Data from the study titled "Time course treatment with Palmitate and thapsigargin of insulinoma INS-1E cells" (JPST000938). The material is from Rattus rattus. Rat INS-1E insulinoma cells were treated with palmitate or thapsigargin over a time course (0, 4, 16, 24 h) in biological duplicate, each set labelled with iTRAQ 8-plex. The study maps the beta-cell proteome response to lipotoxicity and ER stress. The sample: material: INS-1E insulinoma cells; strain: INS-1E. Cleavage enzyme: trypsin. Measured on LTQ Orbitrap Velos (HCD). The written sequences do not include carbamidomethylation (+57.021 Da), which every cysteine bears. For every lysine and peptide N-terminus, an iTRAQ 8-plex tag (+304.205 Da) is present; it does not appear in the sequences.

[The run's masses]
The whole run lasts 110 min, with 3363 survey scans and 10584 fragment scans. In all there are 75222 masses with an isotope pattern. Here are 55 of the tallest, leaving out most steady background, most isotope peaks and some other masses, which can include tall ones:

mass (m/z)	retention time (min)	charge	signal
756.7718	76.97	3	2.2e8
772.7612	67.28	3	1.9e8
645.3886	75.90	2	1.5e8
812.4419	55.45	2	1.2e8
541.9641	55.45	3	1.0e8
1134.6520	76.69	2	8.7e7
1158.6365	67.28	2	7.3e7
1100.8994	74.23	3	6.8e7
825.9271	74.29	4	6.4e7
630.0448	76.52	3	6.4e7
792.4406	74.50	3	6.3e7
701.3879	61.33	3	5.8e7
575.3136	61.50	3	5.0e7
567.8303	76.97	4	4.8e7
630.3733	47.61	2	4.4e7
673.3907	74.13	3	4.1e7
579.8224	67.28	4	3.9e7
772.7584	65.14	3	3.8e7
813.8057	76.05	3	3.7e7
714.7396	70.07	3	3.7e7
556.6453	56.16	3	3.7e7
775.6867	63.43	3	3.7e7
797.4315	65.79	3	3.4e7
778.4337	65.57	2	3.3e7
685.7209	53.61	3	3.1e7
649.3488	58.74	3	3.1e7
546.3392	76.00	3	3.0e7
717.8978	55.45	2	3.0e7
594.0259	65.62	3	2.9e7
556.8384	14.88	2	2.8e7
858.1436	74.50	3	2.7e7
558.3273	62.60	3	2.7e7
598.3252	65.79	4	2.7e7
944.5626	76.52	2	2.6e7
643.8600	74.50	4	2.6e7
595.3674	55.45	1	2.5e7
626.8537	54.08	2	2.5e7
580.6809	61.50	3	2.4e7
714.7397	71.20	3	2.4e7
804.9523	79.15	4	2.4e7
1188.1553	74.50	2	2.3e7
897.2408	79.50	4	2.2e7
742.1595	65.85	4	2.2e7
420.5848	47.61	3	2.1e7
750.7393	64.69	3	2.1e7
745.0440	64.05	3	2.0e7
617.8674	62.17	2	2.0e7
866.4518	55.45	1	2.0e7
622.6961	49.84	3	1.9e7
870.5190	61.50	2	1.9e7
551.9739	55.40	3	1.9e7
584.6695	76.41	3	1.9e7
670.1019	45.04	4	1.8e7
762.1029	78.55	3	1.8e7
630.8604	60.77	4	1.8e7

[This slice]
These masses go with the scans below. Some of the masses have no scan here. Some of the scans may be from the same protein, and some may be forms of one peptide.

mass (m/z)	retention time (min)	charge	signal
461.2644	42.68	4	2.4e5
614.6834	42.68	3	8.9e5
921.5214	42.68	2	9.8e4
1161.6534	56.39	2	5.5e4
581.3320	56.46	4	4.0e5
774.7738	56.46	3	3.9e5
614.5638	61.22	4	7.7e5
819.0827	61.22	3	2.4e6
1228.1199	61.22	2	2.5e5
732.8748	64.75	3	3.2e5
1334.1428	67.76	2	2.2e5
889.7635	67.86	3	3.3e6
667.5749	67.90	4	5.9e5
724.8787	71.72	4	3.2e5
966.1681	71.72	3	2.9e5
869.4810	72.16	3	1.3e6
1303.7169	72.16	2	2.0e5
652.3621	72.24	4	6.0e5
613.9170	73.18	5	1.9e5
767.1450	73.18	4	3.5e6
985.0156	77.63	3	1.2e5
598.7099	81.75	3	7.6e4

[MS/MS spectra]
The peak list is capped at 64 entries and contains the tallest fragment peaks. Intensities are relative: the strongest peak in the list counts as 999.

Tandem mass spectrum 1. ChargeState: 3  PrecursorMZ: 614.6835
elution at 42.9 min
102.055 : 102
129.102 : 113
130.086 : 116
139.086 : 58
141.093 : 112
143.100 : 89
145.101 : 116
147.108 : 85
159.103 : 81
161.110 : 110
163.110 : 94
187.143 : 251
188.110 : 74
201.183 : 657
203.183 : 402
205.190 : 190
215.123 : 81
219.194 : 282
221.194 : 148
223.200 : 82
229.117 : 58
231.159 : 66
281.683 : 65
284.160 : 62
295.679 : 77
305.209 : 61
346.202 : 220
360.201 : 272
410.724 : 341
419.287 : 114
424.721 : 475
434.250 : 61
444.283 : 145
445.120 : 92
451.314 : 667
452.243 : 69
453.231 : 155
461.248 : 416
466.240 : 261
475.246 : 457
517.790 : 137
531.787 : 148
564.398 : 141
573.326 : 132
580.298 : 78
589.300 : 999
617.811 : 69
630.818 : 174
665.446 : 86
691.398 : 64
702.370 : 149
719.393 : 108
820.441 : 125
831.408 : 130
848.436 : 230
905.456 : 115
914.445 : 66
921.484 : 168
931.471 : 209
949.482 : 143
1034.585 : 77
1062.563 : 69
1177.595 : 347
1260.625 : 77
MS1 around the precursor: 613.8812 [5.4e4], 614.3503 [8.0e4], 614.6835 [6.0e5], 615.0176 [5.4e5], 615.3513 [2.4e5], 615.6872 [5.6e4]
Candidates:
- REEETLDTIK | 0.99
From: RNA helicase (Ddx19b, A0A8I6GAE6, Rattus norvegicus)
Marked peaks: 102.055 immonium E; 229.117 internal LD; 231.159 b1++; 295.679 b2++; 305.209 cleaved tag; 360.201 b3++; 424.721 b4++; 451.314 y1+; 461.248 y9+++; 466.240 b5-H2O++; 475.246 b5++; 531.787 b6++; 564.398 y2+; 573.326 b2-NH3+; 580.298 b7-H2O++; 589.300 b7++; 630.818 b8-H2O++; 665.446 y3+; 691.398 a3+; 702.370 b3-NH3+; 719.393 b3+; 820.441 a4+; 831.408 b4-NH3+; 848.436 b4+; 921.484 a5+; 931.471 b5-H2O+; 949.482 b5+; 1034.585 a6+; 1062.563 b6+; 1177.595 b7+; 1260.625 b8-H2O+

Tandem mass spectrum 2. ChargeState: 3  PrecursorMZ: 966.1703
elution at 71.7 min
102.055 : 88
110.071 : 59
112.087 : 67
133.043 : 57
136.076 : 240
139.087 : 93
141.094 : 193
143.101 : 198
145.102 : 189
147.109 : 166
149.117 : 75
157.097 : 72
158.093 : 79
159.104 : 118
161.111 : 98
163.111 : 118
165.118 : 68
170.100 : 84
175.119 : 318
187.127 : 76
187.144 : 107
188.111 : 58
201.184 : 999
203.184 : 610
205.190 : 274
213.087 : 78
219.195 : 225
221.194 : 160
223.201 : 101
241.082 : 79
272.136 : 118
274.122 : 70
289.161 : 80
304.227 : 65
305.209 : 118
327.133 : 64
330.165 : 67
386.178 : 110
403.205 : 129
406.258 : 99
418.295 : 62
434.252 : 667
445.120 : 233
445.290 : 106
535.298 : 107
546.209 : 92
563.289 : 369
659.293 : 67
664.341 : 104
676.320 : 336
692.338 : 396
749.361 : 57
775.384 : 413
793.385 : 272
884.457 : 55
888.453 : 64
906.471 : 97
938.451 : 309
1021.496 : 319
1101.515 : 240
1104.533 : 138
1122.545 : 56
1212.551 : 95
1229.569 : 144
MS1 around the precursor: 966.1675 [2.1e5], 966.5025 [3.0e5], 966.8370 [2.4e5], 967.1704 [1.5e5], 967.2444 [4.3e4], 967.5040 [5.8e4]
Candidates:
- EEETLDTIKQYYVLCNNR | 0.99
From: RNA helicase (Ddx19b, A0A8I6GAE6, Rattus norvegicus)
Marked peaks: 102.055 immonium E; 112.087 immonium R-NH3; 133.043 immonium C(cam); 136.076 immonium Y; 158.093 y1-NH3+; 175.119 y1+; 272.136 y2-NH3+; 274.122 internal LC; 289.161 y2+; 305.209 cleaved tag; 327.133 internal YY; 330.165 internal TLD; 386.178 y3-NH3+; 403.205 y3+; 406.258 a1+; 434.252 b1+; 535.298 a2+; 546.209 y4-NH3+; 563.289 b2+; 659.293 y5-NH3+; 664.341 a3+; 676.320 y5+; 692.338 b3+; 775.384 y6+; 793.385 b4+; 888.453 b5-H2O+; 906.471 b5+; 938.451 y7+; 1021.496 b6+; 1101.515 y8+; 1104.533 b7-H2O+; 1122.545 b7+; 1212.551 y9-NH3+; 1229.569 y9+

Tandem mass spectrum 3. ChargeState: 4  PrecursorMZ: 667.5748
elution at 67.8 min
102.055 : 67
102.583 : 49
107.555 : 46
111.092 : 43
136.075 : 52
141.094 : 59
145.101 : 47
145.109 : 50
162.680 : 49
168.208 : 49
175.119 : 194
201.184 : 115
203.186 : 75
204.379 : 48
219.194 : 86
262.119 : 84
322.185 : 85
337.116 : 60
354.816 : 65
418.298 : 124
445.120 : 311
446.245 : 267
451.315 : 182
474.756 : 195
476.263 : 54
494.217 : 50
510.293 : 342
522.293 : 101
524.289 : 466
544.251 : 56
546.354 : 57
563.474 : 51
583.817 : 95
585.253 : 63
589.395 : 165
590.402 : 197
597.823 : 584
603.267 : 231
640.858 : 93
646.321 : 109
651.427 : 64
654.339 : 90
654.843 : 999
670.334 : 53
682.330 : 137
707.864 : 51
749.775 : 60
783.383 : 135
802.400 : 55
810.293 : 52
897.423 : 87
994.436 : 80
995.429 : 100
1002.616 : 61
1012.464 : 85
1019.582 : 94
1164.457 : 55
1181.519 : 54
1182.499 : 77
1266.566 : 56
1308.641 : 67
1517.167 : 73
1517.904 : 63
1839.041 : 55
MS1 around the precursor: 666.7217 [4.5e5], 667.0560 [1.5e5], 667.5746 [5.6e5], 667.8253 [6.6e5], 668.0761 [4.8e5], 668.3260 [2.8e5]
Candidates:
- SVREDGVFNISM[Oxidation]DNTCSLFR | 0.99
From: GMP synthase [glutamine-hydrolyzing] (Gmps, Q4V7C6, Rattus norvegicus)
Marked peaks: 102.055 immonium E; 175.119 y1+; 262.119 internal FN; 322.185 y2+; 446.245 b5++; 474.756 b6++; 522.293 y4+; 524.289 b7++; 597.823 b8++; 646.321 b9-NH3++; 654.843 b9++; 682.330 y5+; 783.383 y6+; 897.423 y7+; 994.436 y8-H2O+; 995.429 y8-NH3+; 1012.464 y8+

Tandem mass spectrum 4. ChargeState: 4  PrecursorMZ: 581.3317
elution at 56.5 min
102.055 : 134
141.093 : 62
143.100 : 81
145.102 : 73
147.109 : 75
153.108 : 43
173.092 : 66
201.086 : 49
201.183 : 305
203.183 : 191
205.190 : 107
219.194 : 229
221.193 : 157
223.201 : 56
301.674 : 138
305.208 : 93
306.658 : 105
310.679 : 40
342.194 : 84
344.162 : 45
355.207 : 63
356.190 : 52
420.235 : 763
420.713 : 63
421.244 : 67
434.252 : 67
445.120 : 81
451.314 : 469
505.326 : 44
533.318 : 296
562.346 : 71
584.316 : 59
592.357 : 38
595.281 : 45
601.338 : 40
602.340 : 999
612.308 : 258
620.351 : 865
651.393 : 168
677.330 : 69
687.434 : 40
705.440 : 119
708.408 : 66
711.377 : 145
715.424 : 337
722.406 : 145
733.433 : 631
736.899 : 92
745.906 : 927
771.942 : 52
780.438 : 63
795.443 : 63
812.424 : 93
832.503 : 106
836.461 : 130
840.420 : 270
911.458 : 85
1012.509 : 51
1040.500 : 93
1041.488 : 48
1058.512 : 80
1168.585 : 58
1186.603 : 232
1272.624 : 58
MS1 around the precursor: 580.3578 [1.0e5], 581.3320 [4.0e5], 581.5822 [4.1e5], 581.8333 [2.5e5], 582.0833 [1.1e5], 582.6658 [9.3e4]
Candidates:
- DISLVPTRQEVEAEK | 0.99
From: Pleckstrin homology domain containing A6 (Plekha6, A0A8I6AI30, Rattus norvegicus)
Marked peaks: 102.055 immonium E; 173.092 internal EA-CO; 201.086 internal EA; 305.208 cleaved tag; 355.207 internal PTR; 420.235 b1+; 421.244 b1+ isotope; 451.314 y1+; 505.326 a2+; 533.318 b2+; 562.346 y2-H2O+; 592.357 a3+; 602.340 b3-H2O+; 612.308 internal PTRQE; 620.351 b3+; 651.393 y3+; 705.440 a4+; 711.377 internal PTRQEV; 715.424 b4-H2O+; 722.406 b10++; 733.433 b4+; 736.899 y10-H2O++; 745.906 y10++; 771.942 b11++; 780.438 y4+; 795.443 y11++; 832.503 b5+; 836.461 b12++

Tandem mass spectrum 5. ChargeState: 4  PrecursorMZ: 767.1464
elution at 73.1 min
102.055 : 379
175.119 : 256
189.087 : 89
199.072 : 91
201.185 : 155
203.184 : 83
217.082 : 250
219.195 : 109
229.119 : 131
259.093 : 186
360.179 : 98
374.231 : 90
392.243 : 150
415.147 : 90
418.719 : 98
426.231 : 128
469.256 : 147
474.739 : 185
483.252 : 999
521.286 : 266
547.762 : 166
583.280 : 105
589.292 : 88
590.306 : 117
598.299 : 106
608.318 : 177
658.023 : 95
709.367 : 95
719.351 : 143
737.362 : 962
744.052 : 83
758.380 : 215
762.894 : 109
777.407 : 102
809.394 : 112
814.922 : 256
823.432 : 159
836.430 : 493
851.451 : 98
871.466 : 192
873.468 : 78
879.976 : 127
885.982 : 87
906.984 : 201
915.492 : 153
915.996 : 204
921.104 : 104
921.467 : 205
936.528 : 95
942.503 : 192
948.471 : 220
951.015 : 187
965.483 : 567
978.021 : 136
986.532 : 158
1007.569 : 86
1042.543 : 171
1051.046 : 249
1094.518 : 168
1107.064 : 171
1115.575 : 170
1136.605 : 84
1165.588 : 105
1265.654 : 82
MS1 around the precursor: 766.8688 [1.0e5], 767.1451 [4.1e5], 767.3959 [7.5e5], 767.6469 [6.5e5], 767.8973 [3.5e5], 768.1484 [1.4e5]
Candidates:
- SESEVEEAAAIIAQRPDNPREFFR | 0.99
From: Drebrin (Dbn1, Q07266, Rattus norvegicus)
Marked peaks: 102.055 immonium E; 175.119 y1+; 189.087 internal ES-CO; 199.072 internal ES-H2O; 217.082 internal ES; 229.119 internal EV; 259.093 internal EE; 392.243 b1+; 426.231 y6++; 469.256 y3+; 474.739 y7-NH3++; 483.252 y7++; 521.286 b2+; 589.292 y9++; 590.306 b3-H2O+; 598.299 y4+; 608.318 b3+; 658.023 y17+++; 709.367 a4+; 719.351 b4-H2O+; 737.362 b4+; 744.052 y19+++; 758.380 y12-NH3++; 762.894 prec-NH3++++; 814.922 y13-NH3++; 823.432 y13++; 836.430 b5+; 851.451 y6+; 871.466 y14-NH3++; 879.976 y14++; 906.984 y15-NH3++; 915.492 y15++; 915.996 y15++ isotope; 942.503 y16-NH3++; 948.471 y7-NH3+; 951.015 y16++; 965.483 b6+; 978.021 y17-NH3++; 986.532 y17++; 1051.046 b17++; 1094.518 b7+; 1107.064 y19-NH3++; 1115.575 y19++

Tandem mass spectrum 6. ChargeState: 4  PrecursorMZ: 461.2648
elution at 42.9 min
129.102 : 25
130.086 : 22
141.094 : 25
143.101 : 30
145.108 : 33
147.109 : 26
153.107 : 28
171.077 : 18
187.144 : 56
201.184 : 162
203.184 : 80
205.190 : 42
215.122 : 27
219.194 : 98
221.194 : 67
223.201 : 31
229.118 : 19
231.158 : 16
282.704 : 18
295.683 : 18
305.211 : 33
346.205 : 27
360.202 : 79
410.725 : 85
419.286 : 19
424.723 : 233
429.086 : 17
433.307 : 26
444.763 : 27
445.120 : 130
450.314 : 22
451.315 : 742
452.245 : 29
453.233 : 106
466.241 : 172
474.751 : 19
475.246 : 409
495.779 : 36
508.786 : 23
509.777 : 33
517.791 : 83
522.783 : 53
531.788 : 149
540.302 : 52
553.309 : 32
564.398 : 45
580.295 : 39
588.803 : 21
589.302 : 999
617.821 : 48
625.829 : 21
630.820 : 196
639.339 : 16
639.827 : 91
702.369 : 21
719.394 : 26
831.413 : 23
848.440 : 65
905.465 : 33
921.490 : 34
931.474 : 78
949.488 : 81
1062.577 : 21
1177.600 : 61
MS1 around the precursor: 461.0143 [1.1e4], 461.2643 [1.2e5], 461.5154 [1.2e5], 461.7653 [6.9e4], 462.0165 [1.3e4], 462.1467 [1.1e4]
Same neutral mass as scan 1, at another charge and at about the same time. Recurring here: that scan's b5+, b5++, b6+, b6++, b7+, b7++, y1+ and y2+.
Candidates:
- REEETLDTIK | 0.99
From: RNA helicase (Ddx19b, A0A8I6GAE6, Rattus norvegicus)
Marked peaks: 229.118 internal LD; 231.158 b1++; 282.704 y2++; 295.683 b2++; 305.211 cleaved tag; 360.202 b3++; 424.723 b4++; 433.307 y1-H2O+; 451.315 y1+; 466.241 b5-H2O++; 475.246 b5++; 522.783 b6-H2O++; 531.788 b6++; 564.398 y2+; 580.295 b7-H2O++; 589.302 b7++; 630.820 b8-H2O++; 639.827 b8++; 702.369 b3-NH3+; 719.394 b3+; 831.413 b4-NH3+; 848.440 b4+; 921.490 a5+; 931.474 b5-H2O+; 949.488 b5+; 1062.577 b6+; 1177.600 b7+

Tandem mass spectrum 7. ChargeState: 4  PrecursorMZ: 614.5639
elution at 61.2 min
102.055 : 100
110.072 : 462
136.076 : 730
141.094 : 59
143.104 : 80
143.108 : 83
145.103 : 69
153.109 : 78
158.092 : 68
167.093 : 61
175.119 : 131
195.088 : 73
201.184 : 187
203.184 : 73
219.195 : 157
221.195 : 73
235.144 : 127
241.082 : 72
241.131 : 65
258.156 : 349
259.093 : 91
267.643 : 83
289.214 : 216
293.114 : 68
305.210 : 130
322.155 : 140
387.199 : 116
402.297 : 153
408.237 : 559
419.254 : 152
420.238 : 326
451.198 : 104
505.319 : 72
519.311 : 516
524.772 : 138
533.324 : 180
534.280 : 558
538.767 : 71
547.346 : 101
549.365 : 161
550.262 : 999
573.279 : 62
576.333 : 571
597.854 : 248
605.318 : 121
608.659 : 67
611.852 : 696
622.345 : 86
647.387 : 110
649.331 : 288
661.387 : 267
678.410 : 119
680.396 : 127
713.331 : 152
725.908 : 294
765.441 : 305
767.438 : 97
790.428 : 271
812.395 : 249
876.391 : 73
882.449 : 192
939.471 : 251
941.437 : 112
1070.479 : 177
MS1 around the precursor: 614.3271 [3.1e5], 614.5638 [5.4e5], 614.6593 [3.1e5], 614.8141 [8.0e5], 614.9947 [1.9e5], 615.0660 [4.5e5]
Candidates:
- NDAKNAVEEYVYEM[Oxidation]R | 0.98
From: Heat shock 70 kDa protein 4 (Hspa4, O88600, Rattus norvegicus)
Marked peaks: 102.055 immonium E; 136.076 immonium Y; 158.092 y1-NH3+; 175.119 y1+; 258.156 y2-CH4SO+; 305.210 cleaved tag; 322.155 y2+; 387.199 y3-CH4SO+; 419.254 b1+; 451.198 y3+; 519.311 b4++; 534.280 b2+; 550.262 y4-CH4SO+; 576.333 b5++; 605.318 b3+; 611.852 b6++; 649.331 y5-CH4SO+; 661.387 b7++; 713.331 y5+; 725.908 b8++; 790.428 b9++; 812.395 y6-CH4SO+; 876.391 y6+; 941.437 y7-CH4SO+; 1070.479 y8-CH4SO+

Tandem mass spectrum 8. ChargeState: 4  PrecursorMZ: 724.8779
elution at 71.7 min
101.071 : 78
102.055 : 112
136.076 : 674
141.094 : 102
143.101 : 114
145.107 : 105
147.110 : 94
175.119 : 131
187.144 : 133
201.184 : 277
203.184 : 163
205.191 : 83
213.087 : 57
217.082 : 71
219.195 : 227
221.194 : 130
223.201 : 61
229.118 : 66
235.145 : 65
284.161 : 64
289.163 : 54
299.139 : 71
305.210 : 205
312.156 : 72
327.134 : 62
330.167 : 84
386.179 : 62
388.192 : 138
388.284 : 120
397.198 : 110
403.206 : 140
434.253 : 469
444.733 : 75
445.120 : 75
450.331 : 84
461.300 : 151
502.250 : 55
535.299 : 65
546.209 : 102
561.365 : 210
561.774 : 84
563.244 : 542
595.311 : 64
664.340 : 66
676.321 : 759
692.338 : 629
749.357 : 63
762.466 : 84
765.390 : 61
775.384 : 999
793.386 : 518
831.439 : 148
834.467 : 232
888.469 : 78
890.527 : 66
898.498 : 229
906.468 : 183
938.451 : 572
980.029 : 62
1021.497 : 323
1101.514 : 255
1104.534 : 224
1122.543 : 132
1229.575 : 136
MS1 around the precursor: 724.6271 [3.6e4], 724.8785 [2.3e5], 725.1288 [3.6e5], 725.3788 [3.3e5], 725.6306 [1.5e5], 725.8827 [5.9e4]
Same neutral mass as scan 2, at another charge and at about the same time. Shared peaks include scan 2's y1+, y2+, y3+, y5+, y6+, y7+, y8+ and y9+.
Candidates:
- EEETLDTIKQYYVLCNNR | 0.99
From: RNA helicase (Ddx19b, A0A8I6GAE6, Rattus norvegicus)
Marked peaks: 101.071 immonium Q; 102.055 immonium E; 136.076 immonium Y; 175.119 y1+; 217.082 internal DT; 229.118 internal LD; 289.163 y2+; 299.139 internal YY-CO; 305.210 cleaved tag; 312.156 internal TLD-H2O; 327.134 internal YY; 330.167 internal TLD; 386.179 y3-NH3+; 388.192 y6++; 403.206 y3+; 434.253 b1+; 535.299 a2+; 546.209 y4-NH3+; 561.365 internal KQ; 563.244 y4+; 664.340 y13+++; 676.321 y5+; 692.338 b3+; 762.466 internal DTIK; 765.390 a4+; 775.384 y6+; 793.386 b4+; 831.439 y10++; 834.467 b9++; 888.469 b5-H2O+; 898.498 b10++; 906.468 b5+; 938.451 y7+; 980.029 b11++; 1021.497 b6+; 1101.514 y8+; 1104.534 b7-H2O+; 1122.543 b7+; 1229.575 y9+

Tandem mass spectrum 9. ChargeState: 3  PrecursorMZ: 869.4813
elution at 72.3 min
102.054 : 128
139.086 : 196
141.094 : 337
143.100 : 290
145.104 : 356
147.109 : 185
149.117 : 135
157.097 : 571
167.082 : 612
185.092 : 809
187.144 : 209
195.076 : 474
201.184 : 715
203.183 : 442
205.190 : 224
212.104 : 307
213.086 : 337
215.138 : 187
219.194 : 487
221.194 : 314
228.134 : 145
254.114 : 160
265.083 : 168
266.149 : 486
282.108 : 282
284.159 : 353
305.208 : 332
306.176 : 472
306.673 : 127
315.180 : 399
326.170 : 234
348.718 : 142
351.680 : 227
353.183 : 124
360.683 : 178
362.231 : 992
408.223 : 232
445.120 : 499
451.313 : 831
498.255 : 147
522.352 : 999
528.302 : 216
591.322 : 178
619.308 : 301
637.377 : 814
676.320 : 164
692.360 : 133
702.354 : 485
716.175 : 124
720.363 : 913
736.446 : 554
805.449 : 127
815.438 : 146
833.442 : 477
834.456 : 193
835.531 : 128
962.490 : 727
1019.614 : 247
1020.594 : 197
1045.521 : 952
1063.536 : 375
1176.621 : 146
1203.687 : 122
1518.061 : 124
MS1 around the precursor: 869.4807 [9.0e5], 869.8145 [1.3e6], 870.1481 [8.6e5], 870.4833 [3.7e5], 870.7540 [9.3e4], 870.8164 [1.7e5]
Candidates:
- GPCTLETLINPSPSVVDAK | 0.99
From: Ral GTPase-activating protein subunit alpha-2 (Ralgapa2, P86411, Rattus norvegicus)
Marked peaks: 102.054 immonium E; 157.097 internal PS-CO; 167.082 internal PS-H2O; 185.092 internal PS; 187.144 internal TL-CO; 212.104 internal NP; 215.138 internal TL; 228.134 internal IN; 266.149 internal PSV-H2O; 284.159 internal PSV; 305.208 cleaved tag; 362.231 b1+; 451.313 y1+; 498.255 internal PSVVD; 522.352 y2+; 591.322 a3+; 619.308 b3+; 637.377 y3+; 692.360 a4+; 702.354 b4-H2O+; 720.363 b4+; 736.446 y4+; 805.449 a5+; 815.438 b5-H2O+; 833.442 b5+; 834.456 b5+ isotope; 835.531 y5+; 962.490 b6+; 1019.614 y7+; 1045.521 b7-H2O+; 1063.536 b7+; 1176.621 b8+; 1203.687 y9+

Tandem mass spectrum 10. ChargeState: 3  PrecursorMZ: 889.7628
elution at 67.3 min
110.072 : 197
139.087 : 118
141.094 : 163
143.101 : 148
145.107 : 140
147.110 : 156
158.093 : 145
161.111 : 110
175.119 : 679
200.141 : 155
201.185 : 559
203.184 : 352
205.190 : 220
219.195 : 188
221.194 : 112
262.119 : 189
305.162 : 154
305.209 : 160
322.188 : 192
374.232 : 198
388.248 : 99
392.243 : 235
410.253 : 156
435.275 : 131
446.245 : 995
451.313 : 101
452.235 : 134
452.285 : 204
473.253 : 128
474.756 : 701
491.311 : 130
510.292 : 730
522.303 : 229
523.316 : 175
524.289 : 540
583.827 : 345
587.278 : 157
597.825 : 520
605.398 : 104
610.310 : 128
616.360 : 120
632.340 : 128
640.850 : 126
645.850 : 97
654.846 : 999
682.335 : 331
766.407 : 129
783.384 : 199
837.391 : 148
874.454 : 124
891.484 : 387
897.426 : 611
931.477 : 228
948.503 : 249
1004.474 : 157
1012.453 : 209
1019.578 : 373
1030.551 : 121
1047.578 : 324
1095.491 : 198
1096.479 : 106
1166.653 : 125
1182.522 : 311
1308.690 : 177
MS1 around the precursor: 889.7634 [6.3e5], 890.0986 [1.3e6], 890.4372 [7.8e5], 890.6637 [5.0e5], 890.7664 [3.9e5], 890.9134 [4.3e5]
The same neutral mass as scan 3, at another charge. Recurring here: that scan's b9++, y1+, y2+, y4+, y5+, y6+, y7+ and y8+.
Candidates:
- SVREDGVFNISM[Oxidation]DNTCSLFR | 0.99
From: GMP synthase [glutamine-hydrolyzing] (Gmps, Q4V7C6, Rattus norvegicus)
Marked peaks: 158.093 y1-NH3+; 175.119 y1+; 262.119 internal FN; 305.162 y2-NH3+; 305.209 cleaved tag; 322.188 y2+; 392.243 b1+; 435.275 y3+; 446.245 b5++; 474.756 b6++; 491.311 b2+; 522.303 y4+; 524.289 b7++; 597.825 b8++; 654.846 b9++; 682.335 y5+; 783.384 y6+; 874.454 b5-NH3+; 891.484 b5+; 897.426 y7+; 931.477 b6-NH3+; 948.503 b6+; 1012.453 y8+; 1019.578 a7+; 1030.551 b7-NH3+; 1047.578 b7+; 1095.491 y9-CH4SO+; 1096.479 y9-CH4SO+ isotope; 1182.522 y10-CH4SO+; 1308.690 b9+

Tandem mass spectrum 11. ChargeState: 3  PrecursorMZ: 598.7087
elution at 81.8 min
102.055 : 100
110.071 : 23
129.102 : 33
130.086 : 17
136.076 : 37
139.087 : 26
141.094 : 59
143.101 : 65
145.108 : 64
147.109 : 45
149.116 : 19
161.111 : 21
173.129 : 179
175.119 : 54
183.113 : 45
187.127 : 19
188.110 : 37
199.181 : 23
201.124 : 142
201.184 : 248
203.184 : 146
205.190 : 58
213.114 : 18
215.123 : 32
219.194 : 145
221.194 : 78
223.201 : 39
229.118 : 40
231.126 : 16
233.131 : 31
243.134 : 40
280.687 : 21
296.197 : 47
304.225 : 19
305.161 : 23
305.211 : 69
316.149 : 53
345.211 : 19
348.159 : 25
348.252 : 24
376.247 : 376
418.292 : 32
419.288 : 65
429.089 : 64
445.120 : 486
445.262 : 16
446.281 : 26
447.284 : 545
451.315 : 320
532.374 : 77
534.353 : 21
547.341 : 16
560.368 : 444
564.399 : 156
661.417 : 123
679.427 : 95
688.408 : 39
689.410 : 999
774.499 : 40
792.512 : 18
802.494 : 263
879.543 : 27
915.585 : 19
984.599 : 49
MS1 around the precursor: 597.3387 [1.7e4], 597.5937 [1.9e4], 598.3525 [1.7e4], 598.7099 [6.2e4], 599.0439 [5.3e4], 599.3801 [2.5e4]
Candidates:
- AALELLSLDLK | 0.99
From: Centrosomal protein 250 (Cep250, F1M7J7, Rattus norvegicus)
Marked peaks: 102.055 immonium E; 173.129 internal LS-CO; 183.113 internal LS-H2O; 201.124 internal LS; 229.118 internal LD; 243.134 internal LE; 305.211 cleaved tag; 316.149 internal SLD; 348.252 a1+; 376.247 b1+; 419.288 a2+; 447.284 b2+; 451.315 y1+; 532.374 a3+; 560.368 b3+; 564.399 y2+; 661.417 y3-H2O+; 679.427 y3+; 689.410 b4+; 774.499 y4-H2O+; 792.512 y4+; 802.494 b5+; 879.543 y5+; 915.585 b6+; 984.599 b7-H2O+

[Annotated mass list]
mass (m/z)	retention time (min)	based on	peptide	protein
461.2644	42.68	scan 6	REEETLDTIK	Ddx19b
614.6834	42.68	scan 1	REEETLDTIK	Ddx19b
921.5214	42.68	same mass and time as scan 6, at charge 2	REEETLDTIK	Ddx19b
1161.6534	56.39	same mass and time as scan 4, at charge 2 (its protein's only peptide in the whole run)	DISLVPTRQEVEAEK	Plekha6 (rests on one peptide)
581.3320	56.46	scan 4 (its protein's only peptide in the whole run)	DISLVPTRQEVEAEK	Plekha6 (rests on one peptide)
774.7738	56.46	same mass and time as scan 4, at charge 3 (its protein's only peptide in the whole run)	DISLVPTRQEVEAEK	Plekha6 (rests on one peptide)
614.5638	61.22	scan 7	NDAKNAVEEYVYEM[Oxidation]R	Hspa4
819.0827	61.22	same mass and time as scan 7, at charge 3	NDAKNAVEEYVYEM[Oxidation]R	Hspa4
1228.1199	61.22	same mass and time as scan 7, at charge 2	NDAKNAVEEYVYEM[Oxidation]R	Hspa4
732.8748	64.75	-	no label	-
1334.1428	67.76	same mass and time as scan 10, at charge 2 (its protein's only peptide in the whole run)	SVREDGVFNISM[Oxidation]DNTCSLFR	Gmps (rests on one peptide)
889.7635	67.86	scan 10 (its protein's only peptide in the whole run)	SVREDGVFNISM[Oxidation]DNTCSLFR	Gmps (rests on one peptide)
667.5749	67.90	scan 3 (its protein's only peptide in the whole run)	SVREDGVFNISM[Oxidation]DNTCSLFR	Gmps (rests on one peptide)
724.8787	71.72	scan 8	EEETLDTIKQYYVLCNNR	Ddx19b
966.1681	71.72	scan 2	EEETLDTIKQYYVLCNNR	Ddx19b
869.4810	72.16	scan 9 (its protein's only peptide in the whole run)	GPCTLETLINPSPSVVDAK	Ralgapa2 (rests on one peptide)
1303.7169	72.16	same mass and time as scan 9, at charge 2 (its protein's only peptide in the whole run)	GPCTLETLINPSPSVVDAK	Ralgapa2 (rests on one peptide)
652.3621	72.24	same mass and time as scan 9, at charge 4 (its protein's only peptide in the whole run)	GPCTLETLINPSPSVVDAK	Ralgapa2 (rests on one peptide)
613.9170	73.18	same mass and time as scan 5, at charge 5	SESEVEEAAAIIAQRPDNPREFFR	Dbn1
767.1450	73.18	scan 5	SESEVEEAAAIIAQRPDNPREFFR	Dbn1
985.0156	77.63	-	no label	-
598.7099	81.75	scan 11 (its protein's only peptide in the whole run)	AALELLSLDLK	Cep250 (rests on one peptide)

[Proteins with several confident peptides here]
- Scans 1, 2, 6 and 8: 2 peptides of RNA helicase (Ddx19b, A0A8I6GAE6, Rattus norvegicus). These scans cover residues 312-330 of its 492 residues.